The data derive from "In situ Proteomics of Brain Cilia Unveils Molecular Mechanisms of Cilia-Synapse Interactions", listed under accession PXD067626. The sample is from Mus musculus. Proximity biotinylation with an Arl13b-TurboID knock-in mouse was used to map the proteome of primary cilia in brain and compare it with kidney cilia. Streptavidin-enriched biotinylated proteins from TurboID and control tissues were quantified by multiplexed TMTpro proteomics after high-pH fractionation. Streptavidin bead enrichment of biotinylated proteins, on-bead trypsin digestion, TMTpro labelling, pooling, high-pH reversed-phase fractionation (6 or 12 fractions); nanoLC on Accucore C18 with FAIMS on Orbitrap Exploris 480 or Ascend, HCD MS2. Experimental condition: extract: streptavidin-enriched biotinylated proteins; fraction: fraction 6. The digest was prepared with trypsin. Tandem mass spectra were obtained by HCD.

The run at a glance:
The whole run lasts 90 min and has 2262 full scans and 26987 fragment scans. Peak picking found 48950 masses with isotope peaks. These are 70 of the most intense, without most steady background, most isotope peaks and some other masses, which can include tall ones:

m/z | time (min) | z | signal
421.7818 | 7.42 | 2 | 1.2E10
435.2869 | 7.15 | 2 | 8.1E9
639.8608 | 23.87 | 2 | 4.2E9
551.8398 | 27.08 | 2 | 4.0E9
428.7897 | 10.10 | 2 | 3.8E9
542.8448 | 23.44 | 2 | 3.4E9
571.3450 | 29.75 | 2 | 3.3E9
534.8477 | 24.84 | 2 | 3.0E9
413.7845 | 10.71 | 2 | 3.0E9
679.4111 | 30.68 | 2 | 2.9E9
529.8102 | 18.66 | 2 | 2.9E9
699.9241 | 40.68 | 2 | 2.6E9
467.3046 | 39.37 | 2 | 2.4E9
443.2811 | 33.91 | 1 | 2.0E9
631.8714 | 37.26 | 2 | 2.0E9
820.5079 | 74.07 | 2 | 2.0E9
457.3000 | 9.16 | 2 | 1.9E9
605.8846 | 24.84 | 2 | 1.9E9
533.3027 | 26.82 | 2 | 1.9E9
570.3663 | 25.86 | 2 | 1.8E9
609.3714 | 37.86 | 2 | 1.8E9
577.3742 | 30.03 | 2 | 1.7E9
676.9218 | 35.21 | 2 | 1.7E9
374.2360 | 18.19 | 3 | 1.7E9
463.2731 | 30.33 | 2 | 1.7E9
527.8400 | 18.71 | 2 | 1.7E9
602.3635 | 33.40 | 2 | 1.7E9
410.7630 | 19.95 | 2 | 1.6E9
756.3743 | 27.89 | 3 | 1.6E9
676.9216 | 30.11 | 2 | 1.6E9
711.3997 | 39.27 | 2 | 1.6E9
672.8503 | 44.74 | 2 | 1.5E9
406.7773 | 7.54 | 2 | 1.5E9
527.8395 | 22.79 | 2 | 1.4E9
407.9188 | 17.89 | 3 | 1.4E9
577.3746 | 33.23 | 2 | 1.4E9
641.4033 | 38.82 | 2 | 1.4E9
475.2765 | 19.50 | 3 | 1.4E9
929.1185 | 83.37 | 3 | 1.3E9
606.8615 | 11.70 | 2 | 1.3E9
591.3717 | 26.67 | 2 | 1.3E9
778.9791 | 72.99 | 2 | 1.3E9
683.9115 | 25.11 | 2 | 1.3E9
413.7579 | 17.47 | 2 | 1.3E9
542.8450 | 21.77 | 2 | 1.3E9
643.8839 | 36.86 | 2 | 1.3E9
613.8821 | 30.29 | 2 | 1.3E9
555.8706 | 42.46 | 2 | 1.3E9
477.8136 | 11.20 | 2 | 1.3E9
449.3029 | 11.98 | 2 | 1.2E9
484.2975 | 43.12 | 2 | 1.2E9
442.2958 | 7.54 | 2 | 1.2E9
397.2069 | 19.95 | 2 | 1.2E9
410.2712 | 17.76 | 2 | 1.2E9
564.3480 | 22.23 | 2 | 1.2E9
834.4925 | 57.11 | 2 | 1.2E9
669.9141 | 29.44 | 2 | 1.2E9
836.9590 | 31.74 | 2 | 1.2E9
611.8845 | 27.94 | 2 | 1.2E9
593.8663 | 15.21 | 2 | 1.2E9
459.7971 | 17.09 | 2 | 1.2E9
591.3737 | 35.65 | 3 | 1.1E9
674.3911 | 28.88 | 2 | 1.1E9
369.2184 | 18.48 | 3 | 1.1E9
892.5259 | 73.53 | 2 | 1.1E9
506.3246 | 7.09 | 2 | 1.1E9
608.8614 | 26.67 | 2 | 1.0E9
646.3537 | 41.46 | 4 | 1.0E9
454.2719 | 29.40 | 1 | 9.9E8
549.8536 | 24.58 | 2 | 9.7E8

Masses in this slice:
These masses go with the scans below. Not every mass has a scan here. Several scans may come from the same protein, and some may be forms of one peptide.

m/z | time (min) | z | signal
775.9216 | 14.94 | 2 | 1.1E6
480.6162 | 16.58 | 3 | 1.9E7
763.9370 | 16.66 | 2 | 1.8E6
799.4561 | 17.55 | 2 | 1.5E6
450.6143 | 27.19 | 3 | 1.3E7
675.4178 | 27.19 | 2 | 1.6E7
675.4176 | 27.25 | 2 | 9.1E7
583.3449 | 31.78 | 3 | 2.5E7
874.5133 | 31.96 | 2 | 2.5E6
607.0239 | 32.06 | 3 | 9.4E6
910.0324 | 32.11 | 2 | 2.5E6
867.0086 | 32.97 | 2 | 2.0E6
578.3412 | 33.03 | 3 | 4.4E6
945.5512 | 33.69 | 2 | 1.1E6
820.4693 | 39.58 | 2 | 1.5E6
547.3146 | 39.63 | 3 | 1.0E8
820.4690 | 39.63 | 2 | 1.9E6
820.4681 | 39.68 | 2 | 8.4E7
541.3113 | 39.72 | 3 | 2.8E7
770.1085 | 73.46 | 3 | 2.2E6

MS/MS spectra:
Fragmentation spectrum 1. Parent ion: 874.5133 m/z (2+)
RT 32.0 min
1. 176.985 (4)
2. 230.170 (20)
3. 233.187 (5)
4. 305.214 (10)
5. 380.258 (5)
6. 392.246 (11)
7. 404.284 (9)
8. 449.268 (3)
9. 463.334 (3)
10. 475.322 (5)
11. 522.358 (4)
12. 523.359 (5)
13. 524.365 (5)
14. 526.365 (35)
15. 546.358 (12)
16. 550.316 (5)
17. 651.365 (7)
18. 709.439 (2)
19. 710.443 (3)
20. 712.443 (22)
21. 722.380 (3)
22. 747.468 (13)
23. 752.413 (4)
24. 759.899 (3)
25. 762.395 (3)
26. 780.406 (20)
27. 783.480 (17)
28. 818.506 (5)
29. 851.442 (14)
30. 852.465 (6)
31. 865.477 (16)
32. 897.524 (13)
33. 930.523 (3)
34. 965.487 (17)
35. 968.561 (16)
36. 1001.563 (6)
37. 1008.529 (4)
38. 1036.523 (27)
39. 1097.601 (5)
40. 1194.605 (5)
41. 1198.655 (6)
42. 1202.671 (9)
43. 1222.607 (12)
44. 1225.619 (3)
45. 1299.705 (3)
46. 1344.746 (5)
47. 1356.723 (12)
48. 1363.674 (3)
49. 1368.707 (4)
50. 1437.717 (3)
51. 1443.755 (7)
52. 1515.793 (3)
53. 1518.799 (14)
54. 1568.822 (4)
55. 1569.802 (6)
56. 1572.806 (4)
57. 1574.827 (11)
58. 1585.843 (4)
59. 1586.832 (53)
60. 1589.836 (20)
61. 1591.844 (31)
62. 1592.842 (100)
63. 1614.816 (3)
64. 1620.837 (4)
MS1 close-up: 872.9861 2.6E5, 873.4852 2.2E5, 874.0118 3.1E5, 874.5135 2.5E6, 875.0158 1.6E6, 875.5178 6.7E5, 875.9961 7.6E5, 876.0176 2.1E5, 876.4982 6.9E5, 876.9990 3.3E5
What each peak is: 522.358 (y2 +AK[TMTpro]); 747.468 (y4 +PQ); 818.506 (y5 +A); 1202.671 (y9); 1344.746 (y11 +AA); 404.284 (b1 +[TMTpro]-V); 475.322 (b2 +A); 546.358 (b3 +A); 930.523 (b7); 1001.563 (b8 +A); 305.214 (cleaved tag)
Proposed sequence: [TMTpro]-VAAPATDAPQAK[TMTpro]
Match confidence: 0.75
Next best: anything else (prob. 0.25)

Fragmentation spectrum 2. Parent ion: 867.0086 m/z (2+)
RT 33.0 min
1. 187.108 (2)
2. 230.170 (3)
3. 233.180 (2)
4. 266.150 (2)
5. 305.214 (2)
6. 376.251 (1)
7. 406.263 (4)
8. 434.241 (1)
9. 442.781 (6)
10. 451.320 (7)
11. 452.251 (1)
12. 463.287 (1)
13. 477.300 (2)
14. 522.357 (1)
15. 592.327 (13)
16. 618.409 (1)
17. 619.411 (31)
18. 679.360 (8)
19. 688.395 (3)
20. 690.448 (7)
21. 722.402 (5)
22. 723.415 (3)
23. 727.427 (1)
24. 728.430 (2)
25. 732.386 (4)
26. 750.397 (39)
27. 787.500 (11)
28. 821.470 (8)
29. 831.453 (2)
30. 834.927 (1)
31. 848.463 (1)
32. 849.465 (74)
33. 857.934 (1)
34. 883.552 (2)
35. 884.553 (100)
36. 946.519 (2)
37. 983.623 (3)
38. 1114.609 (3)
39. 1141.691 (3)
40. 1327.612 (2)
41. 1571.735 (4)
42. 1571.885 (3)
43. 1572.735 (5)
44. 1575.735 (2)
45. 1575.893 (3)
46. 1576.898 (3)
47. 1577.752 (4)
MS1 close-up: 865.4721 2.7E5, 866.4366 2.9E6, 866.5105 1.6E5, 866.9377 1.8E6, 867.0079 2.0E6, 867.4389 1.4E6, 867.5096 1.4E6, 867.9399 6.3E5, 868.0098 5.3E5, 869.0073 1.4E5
What each peak is: 451.320 (y1 +K[TMTpro]); 522.357 (y2 +A); 619.411 (y3 +P); 690.448 (y4 +A); 787.500 (y5 +P); 884.553 (y6 +P); 442.781 (y6^2); 983.623 (y7 +V); 1141.691 (y9 +SA); 406.263 (b1 +[TMTpro]-T); 477.300 (b2 +A); 592.327 (b3 +D); 679.360 (b4 +S); 750.397 (b5 +A); 849.465 (b6 +V); 946.519 (b7 +P); 1114.609 (b9 +PA); 732.386 (b5-18); 831.453 (b6-18); 722.402 (a5); 821.470 (a6); 266.150 (internal PPA); 434.241 (internal PPAPA); 305.214 (cleaved tag)
Proposed sequence: [TMTpro]-TADSAVPPAPAK[TMTpro]
Match confidence: 0.99

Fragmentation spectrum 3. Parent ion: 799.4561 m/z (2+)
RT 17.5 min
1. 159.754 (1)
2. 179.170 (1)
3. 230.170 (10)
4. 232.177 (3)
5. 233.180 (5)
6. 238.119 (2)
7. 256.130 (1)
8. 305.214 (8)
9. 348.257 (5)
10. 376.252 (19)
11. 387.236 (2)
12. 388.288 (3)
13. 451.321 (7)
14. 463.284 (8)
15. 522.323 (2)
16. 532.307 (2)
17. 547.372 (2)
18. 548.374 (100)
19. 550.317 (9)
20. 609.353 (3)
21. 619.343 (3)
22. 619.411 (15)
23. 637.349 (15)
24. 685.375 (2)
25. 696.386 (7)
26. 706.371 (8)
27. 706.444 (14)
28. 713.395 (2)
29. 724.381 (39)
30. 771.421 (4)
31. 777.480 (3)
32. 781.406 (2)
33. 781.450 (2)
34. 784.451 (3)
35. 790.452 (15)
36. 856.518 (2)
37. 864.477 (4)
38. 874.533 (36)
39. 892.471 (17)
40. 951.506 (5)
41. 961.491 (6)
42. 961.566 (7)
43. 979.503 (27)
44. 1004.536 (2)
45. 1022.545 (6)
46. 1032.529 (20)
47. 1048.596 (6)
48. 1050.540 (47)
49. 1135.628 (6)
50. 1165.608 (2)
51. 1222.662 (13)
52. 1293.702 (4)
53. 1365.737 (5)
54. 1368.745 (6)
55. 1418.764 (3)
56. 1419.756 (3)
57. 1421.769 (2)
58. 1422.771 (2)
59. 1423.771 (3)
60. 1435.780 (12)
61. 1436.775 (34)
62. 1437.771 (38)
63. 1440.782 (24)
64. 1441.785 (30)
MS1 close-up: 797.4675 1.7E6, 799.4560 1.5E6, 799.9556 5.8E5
What each peak is: 451.321 (y1 +K[TMTpro]); 548.374 (y2 +P); 619.411 (y3 +A); 706.444 (y4 +S); 777.480 (y5 +A); 874.533 (y6 +P); 961.566 (y7 +S); 1048.596 (y8 +S); 1135.628 (y9 +S); 1222.662 (y10 +S); 376.252 (b1 +[TMTpro]-A); 463.284 (b2 +S); 550.317 (b3 +S); 637.349 (b4 +S); 724.381 (b5 +S); 892.471 (b7 +PA); 979.503 (b8 +S); 1050.540 (b9 +A); 856.518 (y6-18); 532.307 (b3-18); 619.343 (b4-18); 706.371 (b5-18); 961.491 (b8-18); 1032.529 (b9-18); 348.257 (a1); 522.323 (a3); 609.353 (a4); 696.386 (a5); 864.477 (a7); 951.506 (a8); 1022.545 (a9); 790.452 (parent-18^2); 238.119 (internal SPA-18); 256.130 (internal SPA); 305.214 (cleaved tag)
Proposed sequence: [TMTpro]-ASSSSPASAPK[TMTpro]
Match confidence: 0.99

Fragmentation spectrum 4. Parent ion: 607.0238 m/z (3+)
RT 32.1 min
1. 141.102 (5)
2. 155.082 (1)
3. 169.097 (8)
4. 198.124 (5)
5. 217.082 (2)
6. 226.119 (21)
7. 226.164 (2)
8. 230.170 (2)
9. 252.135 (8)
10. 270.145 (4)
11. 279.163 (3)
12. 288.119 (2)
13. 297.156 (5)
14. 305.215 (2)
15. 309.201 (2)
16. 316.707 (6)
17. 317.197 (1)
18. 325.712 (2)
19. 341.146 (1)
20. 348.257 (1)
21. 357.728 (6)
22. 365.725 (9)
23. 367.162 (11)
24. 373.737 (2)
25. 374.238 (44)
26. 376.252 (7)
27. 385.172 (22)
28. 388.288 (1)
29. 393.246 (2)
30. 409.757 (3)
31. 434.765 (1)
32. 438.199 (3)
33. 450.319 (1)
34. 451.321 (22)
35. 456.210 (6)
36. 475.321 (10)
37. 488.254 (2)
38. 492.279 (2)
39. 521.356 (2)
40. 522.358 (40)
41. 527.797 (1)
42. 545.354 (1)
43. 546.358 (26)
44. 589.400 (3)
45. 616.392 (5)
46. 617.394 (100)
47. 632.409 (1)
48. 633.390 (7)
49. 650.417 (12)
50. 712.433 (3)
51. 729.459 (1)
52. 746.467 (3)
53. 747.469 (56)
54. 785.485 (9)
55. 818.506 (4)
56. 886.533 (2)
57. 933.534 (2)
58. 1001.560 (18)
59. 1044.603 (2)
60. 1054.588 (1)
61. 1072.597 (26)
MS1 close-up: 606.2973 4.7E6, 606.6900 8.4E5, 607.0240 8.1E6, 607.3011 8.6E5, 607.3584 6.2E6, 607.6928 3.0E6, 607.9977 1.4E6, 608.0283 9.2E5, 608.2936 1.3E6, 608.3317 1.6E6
What each peak is: 451.321 (y1 +K[TMTpro]); 226.164 (y1^2); 522.358 (y2 +A); 650.417 (y3 +Q); 325.712 (y3^2); 747.469 (y4 +P); 374.238 (y4^2); 818.506 (y5 +A); 409.757 (y5^2); 933.534 (y6 +D); 376.252 (b1 +[TMTpro]-A); 475.321 (b2 +V); 546.358 (b3 +A); 617.394 (b4 +A); 785.485 (b6 +PA); 886.533 (b7 +T); 1001.560 (b8 +D); 1072.597 (b9 +A); 632.409 (y3-18); 633.390 (y3-17); 317.197 (y3-17^2); 729.459 (y4-18); 365.725 (y4-17^2); 1054.588 (b9-18); 348.257 (a1); 589.400 (a4); 1044.603 (a9); 141.102 (internal AP-28); 169.097 (internal AP); 198.124 (internal PQ-28); 217.082 (internal TD); 226.119 (internal PQ); 252.135 (internal PAT-18); 270.145 (internal PAT); 288.119 (internal ATD); 297.156 (internal APQ); 385.172 (internal PATD); 456.210 (internal PATDA); 305.215 (cleaved tag)
Proposed sequence: [TMTpro]-AVAAPATDAPQAK[TMTpro]
Match confidence: 0.99

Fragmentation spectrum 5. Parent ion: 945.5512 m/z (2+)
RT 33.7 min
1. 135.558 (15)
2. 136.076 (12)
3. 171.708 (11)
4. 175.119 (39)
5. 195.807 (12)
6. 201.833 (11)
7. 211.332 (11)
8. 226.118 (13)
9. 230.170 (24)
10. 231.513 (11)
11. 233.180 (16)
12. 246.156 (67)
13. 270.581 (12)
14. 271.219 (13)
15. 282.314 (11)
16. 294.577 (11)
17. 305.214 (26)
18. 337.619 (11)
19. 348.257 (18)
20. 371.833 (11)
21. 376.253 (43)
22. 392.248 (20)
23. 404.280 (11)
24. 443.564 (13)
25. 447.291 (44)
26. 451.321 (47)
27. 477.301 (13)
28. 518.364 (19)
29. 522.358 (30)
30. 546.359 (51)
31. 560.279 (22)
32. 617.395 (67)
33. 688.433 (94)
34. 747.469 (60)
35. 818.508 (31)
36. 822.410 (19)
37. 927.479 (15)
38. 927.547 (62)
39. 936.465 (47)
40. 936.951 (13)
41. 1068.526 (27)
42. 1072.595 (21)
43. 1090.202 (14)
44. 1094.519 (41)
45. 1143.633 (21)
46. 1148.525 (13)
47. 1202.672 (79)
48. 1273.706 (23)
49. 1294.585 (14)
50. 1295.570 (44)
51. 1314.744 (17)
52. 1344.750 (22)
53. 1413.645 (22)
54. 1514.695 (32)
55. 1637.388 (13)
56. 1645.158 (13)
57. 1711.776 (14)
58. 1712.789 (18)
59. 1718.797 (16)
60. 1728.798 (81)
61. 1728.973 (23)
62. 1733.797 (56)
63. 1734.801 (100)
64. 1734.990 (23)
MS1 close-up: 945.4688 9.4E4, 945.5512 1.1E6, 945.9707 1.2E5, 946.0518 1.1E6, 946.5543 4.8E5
Compared with scan 4, this peptide measures about 71.04 Da heavier. Shared peaks include scan 4's b1, y1, y2, y4 and y5. Moved by the same mass: that scan's b2 to 546.359 (b3 here), b3 to 617.395 (b4 here), b4 to 688.433 (b5 here), b8 to 1072.595 (b9 here), b9 to 1143.633 (b10 here).
What each peak is: 451.321 (y1 +K[TMTpro]); 522.358 (y2 +A); 747.469 (y4 +PQ); 818.508 (y5 +A); 1202.672 (y9); 1273.706 (y10 +A); 1344.750 (y11 +A); 376.253 (b1 +[TMTpro]-A); 447.291 (b2 +A); 546.359 (b3 +V); 617.395 (b4 +A); 688.433 (b5 +A); 1072.595 (b9); 1143.633 (b10 +A); 348.257 (a1); 518.364 (a3); 305.214 (cleaved tag)
Proposed sequence: [TMTpro]-AAVAAPATDAPQAK[TMTpro]
Match confidence: 0.99

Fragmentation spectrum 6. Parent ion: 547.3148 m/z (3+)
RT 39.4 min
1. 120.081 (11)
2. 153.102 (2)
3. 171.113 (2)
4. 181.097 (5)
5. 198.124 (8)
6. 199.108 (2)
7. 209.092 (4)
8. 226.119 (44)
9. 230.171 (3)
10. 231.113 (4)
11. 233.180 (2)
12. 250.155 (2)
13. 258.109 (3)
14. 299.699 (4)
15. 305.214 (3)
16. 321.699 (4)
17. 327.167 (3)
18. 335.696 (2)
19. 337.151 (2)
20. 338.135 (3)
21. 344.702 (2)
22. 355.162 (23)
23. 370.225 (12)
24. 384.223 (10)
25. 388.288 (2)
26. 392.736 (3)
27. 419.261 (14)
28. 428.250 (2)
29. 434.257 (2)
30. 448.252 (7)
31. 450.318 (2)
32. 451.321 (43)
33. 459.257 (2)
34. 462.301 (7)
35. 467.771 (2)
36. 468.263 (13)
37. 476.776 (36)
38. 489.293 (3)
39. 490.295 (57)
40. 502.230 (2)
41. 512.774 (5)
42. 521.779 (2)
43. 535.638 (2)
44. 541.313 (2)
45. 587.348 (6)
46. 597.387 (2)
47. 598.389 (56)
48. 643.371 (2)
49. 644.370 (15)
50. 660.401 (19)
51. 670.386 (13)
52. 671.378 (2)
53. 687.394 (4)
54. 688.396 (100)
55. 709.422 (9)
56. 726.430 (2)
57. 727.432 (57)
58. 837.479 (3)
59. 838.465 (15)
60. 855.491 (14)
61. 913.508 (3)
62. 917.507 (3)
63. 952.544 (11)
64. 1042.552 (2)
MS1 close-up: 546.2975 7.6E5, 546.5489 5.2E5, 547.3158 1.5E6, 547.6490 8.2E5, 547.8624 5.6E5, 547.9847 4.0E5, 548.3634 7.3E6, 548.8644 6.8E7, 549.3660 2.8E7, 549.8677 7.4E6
What each peak is: 451.321 (y1 +K[TMTpro]); 598.389 (y2 +F); 299.699 (y2^2); 727.432 (y3 +E); 855.491 (y4 +Q); 428.250 (y4^2); 952.544 (y5 +P); 476.776 (y5^2); 384.223 (y7^3 +PT); 419.261 (b1 +[TMTpro]-N); 490.295 (b2 +A); 587.348 (b3 +P); 688.396 (b4 +T); 913.508 (b6 +PQ); 1042.552 (b7 +E); 709.422 (y3-18); 837.479 (y4-18); 838.465 (y4-17); 467.771 (y5-18^2); 468.263 (y5-17^2); 670.386 (b4-18); 462.301 (a2); 660.401 (a4); 541.313 (parent-18^3); 171.113 (internal PT-28); 181.097 (internal PT-18); 198.124 (internal PQ-28); 199.108 (internal PT); 226.119 (internal PQ); 258.109 (internal QE); 327.167 (internal TPQ); 337.151 (internal PQE-18); 355.162 (internal PQE); 502.230 (internal PQEF); 120.081 (immonium F); 305.214 (cleaved tag)
Proposed sequence: [TMTpro]-NAPTPQEFK[TMTpro]
Match confidence: 0.99

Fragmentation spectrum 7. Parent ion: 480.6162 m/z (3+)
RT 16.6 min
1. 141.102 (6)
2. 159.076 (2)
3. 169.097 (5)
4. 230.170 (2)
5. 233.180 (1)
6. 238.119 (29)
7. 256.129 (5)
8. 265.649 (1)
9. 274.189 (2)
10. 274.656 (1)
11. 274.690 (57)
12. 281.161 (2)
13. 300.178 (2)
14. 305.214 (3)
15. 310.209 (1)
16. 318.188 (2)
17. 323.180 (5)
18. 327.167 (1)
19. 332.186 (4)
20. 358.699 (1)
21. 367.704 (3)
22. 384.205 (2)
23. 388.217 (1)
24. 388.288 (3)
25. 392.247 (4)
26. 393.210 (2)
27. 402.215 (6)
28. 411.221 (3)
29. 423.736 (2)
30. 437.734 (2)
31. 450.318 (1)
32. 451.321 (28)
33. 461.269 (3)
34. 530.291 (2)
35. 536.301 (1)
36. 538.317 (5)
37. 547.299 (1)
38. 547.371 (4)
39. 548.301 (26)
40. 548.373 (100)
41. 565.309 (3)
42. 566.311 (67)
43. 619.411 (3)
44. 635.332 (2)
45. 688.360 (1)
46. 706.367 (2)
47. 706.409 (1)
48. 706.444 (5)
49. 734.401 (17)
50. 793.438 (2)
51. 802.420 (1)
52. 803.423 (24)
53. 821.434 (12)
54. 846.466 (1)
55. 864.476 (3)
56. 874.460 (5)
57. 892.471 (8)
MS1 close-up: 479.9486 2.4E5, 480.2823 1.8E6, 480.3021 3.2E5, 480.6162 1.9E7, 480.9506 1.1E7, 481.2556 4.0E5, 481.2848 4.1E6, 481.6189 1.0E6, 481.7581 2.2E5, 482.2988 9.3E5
Compared with scan 3, the neutral mass is about 158.07 Da lighter. The peaks in common include that scan's y1, y2, y3 and y4. Moved by the same mass: that scan's b3 to 392.247 (b1 here), b5 to 566.311 (b3 here), b7 to 734.401 (b5 here), b8 to 821.434 (b6 here), b9 to 892.471 (b7 here).
What each peak is: 451.321 (y1 +K[TMTpro]); 548.373 (y2 +P); 274.690 (y2^2); 619.411 (y3 +A); 310.209 (y3^2); 706.444 (y4 +S); 392.247 (b1 +[TMTpro]-S); 566.311 (b3 +SS); 734.401 (b5 +PA); 821.434 (b6 +S); 892.471 (b7 +A); 461.269 (b2-18); 548.301 (b3-18); 803.423 (b6-18); 874.460 (b7-18); 538.317 (a3); 706.409 (a5); 793.438 (a6); 864.476 (a7); 141.102 (internal PA-28); 159.076 (internal AS); 169.097 (internal PA); 238.119 (internal SPA-18); 256.129 (internal SPA); 327.167 (internal PASA); 305.214 (cleaved tag)
Proposed sequence: [TMTpro]-SSSPASAPK[TMTpro]
Match confidence: 0.99

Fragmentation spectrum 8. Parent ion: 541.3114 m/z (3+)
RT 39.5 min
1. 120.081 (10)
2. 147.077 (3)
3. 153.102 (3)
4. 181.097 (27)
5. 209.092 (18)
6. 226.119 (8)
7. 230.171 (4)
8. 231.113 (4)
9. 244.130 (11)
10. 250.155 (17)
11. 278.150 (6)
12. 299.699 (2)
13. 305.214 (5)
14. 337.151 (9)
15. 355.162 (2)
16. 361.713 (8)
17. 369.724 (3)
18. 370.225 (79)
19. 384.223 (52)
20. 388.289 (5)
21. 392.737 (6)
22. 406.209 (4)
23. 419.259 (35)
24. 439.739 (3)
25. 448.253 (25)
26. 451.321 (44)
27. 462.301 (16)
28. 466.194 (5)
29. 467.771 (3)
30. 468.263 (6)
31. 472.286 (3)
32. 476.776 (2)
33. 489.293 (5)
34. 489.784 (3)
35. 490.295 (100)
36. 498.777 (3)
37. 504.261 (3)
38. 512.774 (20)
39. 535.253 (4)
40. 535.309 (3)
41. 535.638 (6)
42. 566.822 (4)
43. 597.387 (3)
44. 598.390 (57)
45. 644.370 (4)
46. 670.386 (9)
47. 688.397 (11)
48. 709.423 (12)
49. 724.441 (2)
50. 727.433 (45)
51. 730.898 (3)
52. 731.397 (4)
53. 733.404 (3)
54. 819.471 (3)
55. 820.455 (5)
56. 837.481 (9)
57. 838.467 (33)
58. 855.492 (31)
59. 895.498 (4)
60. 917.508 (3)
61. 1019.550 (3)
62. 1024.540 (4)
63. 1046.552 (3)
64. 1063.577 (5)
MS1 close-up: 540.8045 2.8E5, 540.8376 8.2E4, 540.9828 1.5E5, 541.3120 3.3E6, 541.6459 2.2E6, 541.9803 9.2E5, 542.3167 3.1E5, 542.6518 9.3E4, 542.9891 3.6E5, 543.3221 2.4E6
What each peak is: nothing assigned
Proposed sequence: no peptide assigned

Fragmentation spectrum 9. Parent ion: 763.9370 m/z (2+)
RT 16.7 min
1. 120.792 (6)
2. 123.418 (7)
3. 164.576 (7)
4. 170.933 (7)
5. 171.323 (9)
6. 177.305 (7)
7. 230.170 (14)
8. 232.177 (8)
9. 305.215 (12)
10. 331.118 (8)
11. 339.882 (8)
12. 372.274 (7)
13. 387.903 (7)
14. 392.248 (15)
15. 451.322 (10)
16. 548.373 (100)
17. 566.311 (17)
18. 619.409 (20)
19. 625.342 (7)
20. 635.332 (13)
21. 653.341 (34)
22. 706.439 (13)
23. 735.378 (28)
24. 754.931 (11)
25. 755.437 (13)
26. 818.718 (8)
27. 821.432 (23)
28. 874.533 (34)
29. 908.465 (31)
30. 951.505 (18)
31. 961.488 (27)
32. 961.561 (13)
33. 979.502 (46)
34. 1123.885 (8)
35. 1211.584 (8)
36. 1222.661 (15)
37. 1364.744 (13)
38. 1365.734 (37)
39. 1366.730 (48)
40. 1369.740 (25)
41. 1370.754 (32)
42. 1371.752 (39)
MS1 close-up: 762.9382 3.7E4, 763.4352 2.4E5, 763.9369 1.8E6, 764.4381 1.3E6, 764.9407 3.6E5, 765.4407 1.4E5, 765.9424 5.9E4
Compared with scan 3, the neutral mass is about 71.04 Da lighter. Recurring here: that scan's y1, y2, y3, y4, y6 and y7. Shifted by that mass: that scan's b2 to 392.248 (b1 here), b4 to 566.311 (b3 here), b5 to 653.341 (b4 here), b7 to 821.432 (b6 here), b8 to 908.465 (b7 here).
What each peak is: 451.322 (y1 +K[TMTpro]); 548.373 (y2 +P); 619.409 (y3 +A); 706.439 (y4 +S); 874.533 (y6 +PA); 961.561 (y7 +S); 392.248 (b1 +[TMTpro]-S); 566.311 (b3 +SS); 653.341 (b4 +S); 821.432 (b6 +PA); 908.465 (b7 +S); 979.502 (b8 +A); 635.332 (b4-18); 961.488 (b8-18); 951.505 (a8); 754.931 (parent-18^2); 305.215 (cleaved tag); 755.437 (parent-18^2 isotope)
Proposed sequence: [TMTpro]-SSSSPASAPK[TMTpro]
Match confidence: 0.99

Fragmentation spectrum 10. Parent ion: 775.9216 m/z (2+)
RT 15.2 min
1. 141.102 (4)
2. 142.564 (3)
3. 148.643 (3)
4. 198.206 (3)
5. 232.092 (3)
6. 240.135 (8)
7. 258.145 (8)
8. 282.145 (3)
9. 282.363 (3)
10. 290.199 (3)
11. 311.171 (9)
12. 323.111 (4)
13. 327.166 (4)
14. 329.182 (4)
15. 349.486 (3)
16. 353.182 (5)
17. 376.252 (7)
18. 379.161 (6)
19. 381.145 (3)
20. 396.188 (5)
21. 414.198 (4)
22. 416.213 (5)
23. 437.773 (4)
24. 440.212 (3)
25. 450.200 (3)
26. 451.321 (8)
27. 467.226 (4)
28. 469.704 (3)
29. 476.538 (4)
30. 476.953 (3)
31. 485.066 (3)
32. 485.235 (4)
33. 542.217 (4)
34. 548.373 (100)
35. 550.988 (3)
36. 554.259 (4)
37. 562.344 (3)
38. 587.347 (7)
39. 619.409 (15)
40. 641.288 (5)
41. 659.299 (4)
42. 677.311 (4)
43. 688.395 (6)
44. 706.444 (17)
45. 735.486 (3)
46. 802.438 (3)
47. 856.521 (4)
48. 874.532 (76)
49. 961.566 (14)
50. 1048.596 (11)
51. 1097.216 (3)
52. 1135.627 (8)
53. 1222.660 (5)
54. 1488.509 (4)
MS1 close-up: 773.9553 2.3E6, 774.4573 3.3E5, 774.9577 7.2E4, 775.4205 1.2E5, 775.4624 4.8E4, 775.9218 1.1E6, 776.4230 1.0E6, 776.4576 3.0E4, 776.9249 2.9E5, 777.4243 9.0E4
Compared with scan 9, the neutral mass is about 23.97 Da heavier. Recurring here: scan 9's y1, y2, y3, y4, y6 and y7. Shifted by that mass: scan 9's b1 to 416.213 (b5 here), b4 to 677.311 (b8 here).
What each peak is: 451.321 (y1 +K[TMTpro]); 548.373 (y2 +P); 619.409 (y3 +A); 706.444 (y4 +S); 874.532 (y6 +PA); 961.566 (y7 +S); 1048.596 (y8 +S); 1135.627 (y9 +S); 1222.660 (y10 +S); 258.145 (b3 +GVT); 329.182 (b4 +A); 416.213 (b5 +S); 677.311 (b8 +SSS); 856.521 (y6-18); 240.135 (b3-18); 311.171 (b4-18); 485.235 (b6-18); 659.299 (b8-18); 327.166 (internal PASA)
Proposed sequence: GVTASSSSPASAPK[TMTpro]
Match confidence: 0.99

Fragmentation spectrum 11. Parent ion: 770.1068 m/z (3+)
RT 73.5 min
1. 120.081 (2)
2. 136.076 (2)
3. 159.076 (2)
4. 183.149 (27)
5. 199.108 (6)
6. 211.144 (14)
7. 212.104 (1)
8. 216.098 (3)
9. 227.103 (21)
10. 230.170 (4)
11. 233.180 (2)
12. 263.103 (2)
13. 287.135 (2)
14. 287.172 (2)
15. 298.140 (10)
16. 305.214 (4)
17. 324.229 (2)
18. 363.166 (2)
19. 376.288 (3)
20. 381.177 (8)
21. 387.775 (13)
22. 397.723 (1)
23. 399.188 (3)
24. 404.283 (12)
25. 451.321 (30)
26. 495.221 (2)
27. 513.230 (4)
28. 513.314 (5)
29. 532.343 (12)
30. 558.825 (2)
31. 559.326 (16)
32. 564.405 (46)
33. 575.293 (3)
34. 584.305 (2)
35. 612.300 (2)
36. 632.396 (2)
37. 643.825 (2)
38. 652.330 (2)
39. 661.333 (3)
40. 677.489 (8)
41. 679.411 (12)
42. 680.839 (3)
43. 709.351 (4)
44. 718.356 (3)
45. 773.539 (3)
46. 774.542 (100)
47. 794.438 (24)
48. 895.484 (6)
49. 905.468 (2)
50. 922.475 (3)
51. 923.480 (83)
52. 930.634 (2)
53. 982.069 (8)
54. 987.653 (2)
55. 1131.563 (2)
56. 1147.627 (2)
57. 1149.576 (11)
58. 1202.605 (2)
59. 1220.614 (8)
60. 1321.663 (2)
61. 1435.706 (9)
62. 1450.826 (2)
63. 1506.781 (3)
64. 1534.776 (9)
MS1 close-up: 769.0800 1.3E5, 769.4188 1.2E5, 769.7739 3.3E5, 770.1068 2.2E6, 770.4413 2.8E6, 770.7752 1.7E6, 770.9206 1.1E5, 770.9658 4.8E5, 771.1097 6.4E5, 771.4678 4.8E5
What each peak is: 451.321 (y1 +K[TMTpro]); 564.405 (y2 +L); 677.489 (y3 +I); 774.542 (y4 +P); 387.775 (y4^2); 930.634 (y6 +GV); 987.653 (y7 +G); 404.283 (b1 +[TMTpro]-V); 532.343 (b2 +Q); 679.411 (b3 +F); 794.438 (b4 +D); 923.480 (b5 +E); 1149.576 (b7 +PE); 1220.614 (b8 +A); 1321.663 (b9 +T); 1435.706 (b11 +GG); 1534.776 (b12 +V); 905.468 (b5-18); 1131.563 (b7-18); 1202.605 (b8-18); 376.288 (a1); 895.484 (a5); 1506.781 (a12); 159.076 (internal TG); 183.149 (internal PI-28); 199.108 (internal EP-28); 211.144 (internal PI); 216.098 (internal TGG); 227.103 (internal EP); 263.103 (internal FD); 287.135 (internal ATGG); 298.140 (internal PEA); 324.229 (internal PIL); 399.188 (internal PEAT); 513.230 (internal PEATGG); 120.081 (immonium F); 305.214 (cleaved tag)
Proposed sequence: [TMTpro]-VQFDEPEATGGVPILK[TMTpro]
Match confidence: 0.99

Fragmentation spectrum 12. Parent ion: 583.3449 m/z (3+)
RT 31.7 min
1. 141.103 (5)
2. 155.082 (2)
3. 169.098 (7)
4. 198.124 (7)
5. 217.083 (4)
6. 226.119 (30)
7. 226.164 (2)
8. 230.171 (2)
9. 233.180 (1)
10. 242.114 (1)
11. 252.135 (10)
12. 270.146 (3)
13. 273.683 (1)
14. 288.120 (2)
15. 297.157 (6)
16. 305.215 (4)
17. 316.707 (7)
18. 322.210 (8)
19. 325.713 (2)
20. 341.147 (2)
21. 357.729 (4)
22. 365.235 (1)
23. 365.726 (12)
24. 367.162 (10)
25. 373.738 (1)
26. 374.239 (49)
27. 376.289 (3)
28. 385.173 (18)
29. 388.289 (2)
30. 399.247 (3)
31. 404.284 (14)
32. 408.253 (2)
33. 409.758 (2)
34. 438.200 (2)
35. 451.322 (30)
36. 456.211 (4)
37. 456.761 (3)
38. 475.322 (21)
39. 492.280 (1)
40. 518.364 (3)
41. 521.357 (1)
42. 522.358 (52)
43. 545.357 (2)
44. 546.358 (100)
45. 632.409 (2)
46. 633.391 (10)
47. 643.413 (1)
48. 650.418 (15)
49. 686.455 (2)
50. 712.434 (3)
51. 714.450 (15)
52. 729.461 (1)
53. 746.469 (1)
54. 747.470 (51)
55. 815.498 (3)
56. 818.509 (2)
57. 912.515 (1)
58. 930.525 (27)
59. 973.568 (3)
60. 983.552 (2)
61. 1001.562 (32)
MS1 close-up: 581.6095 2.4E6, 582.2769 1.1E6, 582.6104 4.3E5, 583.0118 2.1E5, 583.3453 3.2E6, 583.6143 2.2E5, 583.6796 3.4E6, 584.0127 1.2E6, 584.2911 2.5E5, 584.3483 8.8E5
Against scan 4, this peptide measures about 71.04 Da lighter. Recurring here: scan 4's y1^2, y2, y3, y3^2, y4, y4^2, y5 and y5^2. Moved by the same mass: scan 4's b2 to 404.284 (b1 here), b3 to 475.322 (b2 here), b4 to 546.358 (b3 here), b6 to 714.450 (b5 here), b7 to 815.498 (b6 here).
What each peak is: 451.322 (y1 +K[TMTpro]); 226.164 (y1^2); 522.358 (y2 +A); 650.418 (y3 +Q); 325.713 (y3^2); 747.470 (y4 +P); 374.239 (y4^2); 818.509 (y5 +A); 409.758 (y5^2); 404.284 (b1 +[TMTpro]-V); 475.322 (b2 +A); 546.358 (b3 +A); 643.413 (b4 +P); 714.450 (b5 +A); 815.498 (b6 +T); 930.525 (b7 +D); 1001.562 (b8 +A); 632.409 (y3-18); 633.391 (y3-17); 729.461 (y4-18); 365.726 (y4-17^2); 912.515 (b7-18); 983.552 (b8-18); 376.289 (a1); 518.364 (a3); 686.455 (a5); 973.568 (a8); 141.103 (internal AP-28); 169.098 (internal AP); 198.124 (internal PQ-28); 217.083 (internal TD); 226.119 (internal PQ); 252.135 (internal PAT-18); 270.146 (internal PAT); 288.120 (internal ATD); 297.157 (internal APQ); 385.173 (internal PATD); 456.211 (internal PATDA); 305.215 (cleaved tag)
Proposed sequence: [TMTpro]-VAAPATDAPQAK[TMTpro]
Match confidence: 0.99

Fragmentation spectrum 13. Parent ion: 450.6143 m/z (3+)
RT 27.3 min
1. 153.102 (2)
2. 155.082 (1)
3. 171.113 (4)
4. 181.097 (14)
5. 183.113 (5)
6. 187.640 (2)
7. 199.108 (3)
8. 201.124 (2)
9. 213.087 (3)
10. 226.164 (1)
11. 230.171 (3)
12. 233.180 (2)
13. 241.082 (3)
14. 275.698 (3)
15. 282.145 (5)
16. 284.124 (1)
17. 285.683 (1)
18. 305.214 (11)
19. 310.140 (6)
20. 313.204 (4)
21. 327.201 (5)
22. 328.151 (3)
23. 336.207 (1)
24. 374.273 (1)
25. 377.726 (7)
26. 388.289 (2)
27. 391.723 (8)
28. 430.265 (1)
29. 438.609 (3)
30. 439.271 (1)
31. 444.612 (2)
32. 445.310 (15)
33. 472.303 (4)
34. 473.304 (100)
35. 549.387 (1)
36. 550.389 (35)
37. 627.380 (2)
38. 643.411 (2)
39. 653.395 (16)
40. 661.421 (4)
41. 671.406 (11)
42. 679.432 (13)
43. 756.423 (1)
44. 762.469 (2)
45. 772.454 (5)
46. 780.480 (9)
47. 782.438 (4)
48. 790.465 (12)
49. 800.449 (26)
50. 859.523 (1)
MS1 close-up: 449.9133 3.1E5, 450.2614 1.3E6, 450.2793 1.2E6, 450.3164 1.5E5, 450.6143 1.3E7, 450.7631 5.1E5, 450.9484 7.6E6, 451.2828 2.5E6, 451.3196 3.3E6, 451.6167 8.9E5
What each peak is: 226.164 (y1^2 +K[TMTpro]); 550.389 (y2 +V); 275.698 (y2^2); 679.432 (y3 +E); 780.480 (y4 +T); 439.271 (y5^2 +P); 473.304 (b2 +[TMTpro]-PA); 671.406 (b4 +PT); 800.449 (b5 +E); 661.421 (y3-18); 762.469 (y4-18); 859.523 (y5-18); 430.265 (y5-18^2); 653.395 (b4-18); 782.438 (b5-18); 374.273 (a1); 445.310 (a2); 643.411 (a4); 772.454 (a5); 444.612 (parent-18^3); 171.113 (internal PT-28); 181.097 (internal PT-18); 199.108 (internal PT); 310.140 (internal PTE-18); 328.151 (internal PTE); 305.214 (cleaved tag)
Proposed sequence: [TMTpro]-PAPTEVK[TMTpro]
Match confidence: 0.99

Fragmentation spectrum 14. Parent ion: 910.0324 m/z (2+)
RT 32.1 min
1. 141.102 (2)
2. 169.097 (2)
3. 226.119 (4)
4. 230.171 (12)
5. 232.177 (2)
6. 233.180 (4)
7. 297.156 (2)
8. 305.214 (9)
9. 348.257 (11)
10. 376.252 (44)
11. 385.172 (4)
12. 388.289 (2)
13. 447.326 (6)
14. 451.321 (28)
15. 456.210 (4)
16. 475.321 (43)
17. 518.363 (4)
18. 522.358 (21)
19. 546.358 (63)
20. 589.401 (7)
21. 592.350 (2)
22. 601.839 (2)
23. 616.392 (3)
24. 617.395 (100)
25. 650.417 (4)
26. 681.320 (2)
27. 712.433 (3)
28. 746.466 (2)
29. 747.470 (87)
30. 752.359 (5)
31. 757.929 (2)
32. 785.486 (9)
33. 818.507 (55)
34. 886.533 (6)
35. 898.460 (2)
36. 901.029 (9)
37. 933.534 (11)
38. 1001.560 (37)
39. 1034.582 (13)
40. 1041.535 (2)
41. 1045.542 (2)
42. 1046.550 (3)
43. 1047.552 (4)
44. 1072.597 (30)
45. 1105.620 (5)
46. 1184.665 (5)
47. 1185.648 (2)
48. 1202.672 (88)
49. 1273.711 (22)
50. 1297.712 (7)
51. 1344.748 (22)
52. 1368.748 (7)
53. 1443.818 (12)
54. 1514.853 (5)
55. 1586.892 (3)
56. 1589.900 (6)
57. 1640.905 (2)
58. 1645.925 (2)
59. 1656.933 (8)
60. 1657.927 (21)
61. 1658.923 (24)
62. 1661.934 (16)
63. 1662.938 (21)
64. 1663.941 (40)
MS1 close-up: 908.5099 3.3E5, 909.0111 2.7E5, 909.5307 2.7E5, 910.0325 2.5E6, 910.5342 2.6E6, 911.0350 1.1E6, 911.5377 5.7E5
The same neutral mass as scan 4, in a different charge state and at about the same time. Recurring here: that scan's b8, b9, y1, y2, y3, y4, y5 and y6.
What each peak is: 451.321 (y1 +K[TMTpro]); 522.358 (y2 +A); 650.417 (y3 +Q); 747.470 (y4 +P); 818.507 (y5 +A); 933.534 (y6 +D); 1034.582 (y7 +T); 1105.620 (y8 +A); 1202.672 (y9 +P); 601.839 (y9^2); 1273.711 (y10 +A); 1344.748 (y11 +A); 1443.818 (y12 +V); 376.252 (b1 +[TMTpro]-A); 475.321 (b2 +V); 546.358 (b3 +A); 617.395 (b4 +A); 785.486 (b6 +PA); 886.533 (b7 +T); 1001.560 (b8 +D); 1072.597 (b9 +A); 1297.712 (b11 +PQ); 1368.748 (b12 +A); 1184.665 (y9-18); 1185.648 (y9-17); 348.257 (a1); 447.326 (a2); 518.363 (a3); 589.401 (a4); 901.029 (parent-18^2); 141.102 (internal AP-28); 169.097 (internal AP); 226.119 (internal PQ); 297.156 (internal APQ); 385.172 (internal PATD); 456.210 (internal PATDA); 305.214 (cleaved tag)
Proposed sequence: [TMTpro]-AVAAPATDAPQAK[TMTpro]
Match confidence: 0.99

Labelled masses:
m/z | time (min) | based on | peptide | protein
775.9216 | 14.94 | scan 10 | GVTASSSSPASAPK[TMTpro] | Ncam1
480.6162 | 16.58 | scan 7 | [TMTpro]-SSSPASAPK[TMTpro] | Ncam1
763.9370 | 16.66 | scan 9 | [TMTpro]-SSSSPASAPK[TMTpro] | Ncam1
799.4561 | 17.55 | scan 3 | [TMTpro]-ASSSSPASAPK[TMTpro] | Ncam1
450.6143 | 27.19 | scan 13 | [TMTpro]-PAPTEVK[TMTpro] | Ncam1
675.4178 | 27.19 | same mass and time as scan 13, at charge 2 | [TMTpro]-PAPTEVK[TMTpro] | Ncam1
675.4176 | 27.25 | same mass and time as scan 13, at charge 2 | [TMTpro]-PAPTEVK[TMTpro] | Ncam1
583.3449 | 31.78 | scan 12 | [TMTpro]-VAAPATDAPQAK[TMTpro] | Ncam1
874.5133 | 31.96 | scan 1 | [TMTpro]-VAAPATDAPQAK[TMTpro] (uncertain) | Ncam1, if the peptide is right
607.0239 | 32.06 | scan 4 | [TMTpro]-AVAAPATDAPQAK[TMTpro] | Ncam1
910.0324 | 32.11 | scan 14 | [TMTpro]-AVAAPATDAPQAK[TMTpro] | Ncam1
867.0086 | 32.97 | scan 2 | [TMTpro]-TADSAVPPAPAK[TMTpro] | a variant or close relative of Ncam1
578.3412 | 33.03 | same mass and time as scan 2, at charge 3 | [TMTpro]-TADSAVPPAPAK[TMTpro] | a variant or close relative of Ncam1
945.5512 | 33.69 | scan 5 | [TMTpro]-AAVAAPATDAPQAK[TMTpro] | Ncam1
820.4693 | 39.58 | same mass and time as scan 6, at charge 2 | [TMTpro]-NAPTPQEFK[TMTpro] | Ncam1
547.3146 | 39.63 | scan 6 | [TMTpro]-NAPTPQEFK[TMTpro] | Ncam1
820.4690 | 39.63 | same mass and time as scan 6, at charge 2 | [TMTpro]-NAPTPQEFK[TMTpro] | Ncam1
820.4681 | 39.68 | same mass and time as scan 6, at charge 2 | [TMTpro]-NAPTPQEFK[TMTpro] | Ncam1
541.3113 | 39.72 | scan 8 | unassigned | -
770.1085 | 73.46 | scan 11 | [TMTpro]-VQFDEPEATGGVPILK[TMTpro] | Ncam1

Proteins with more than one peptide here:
- Scans 2, 3, 4, 5, 6, 7, 9, 10, 11, 12, 13 and 14: 11 peptides of Neural cell adhesion molecule 1 (Ncam1, P13595) or of its close relatives. Scan 1 may belong here too.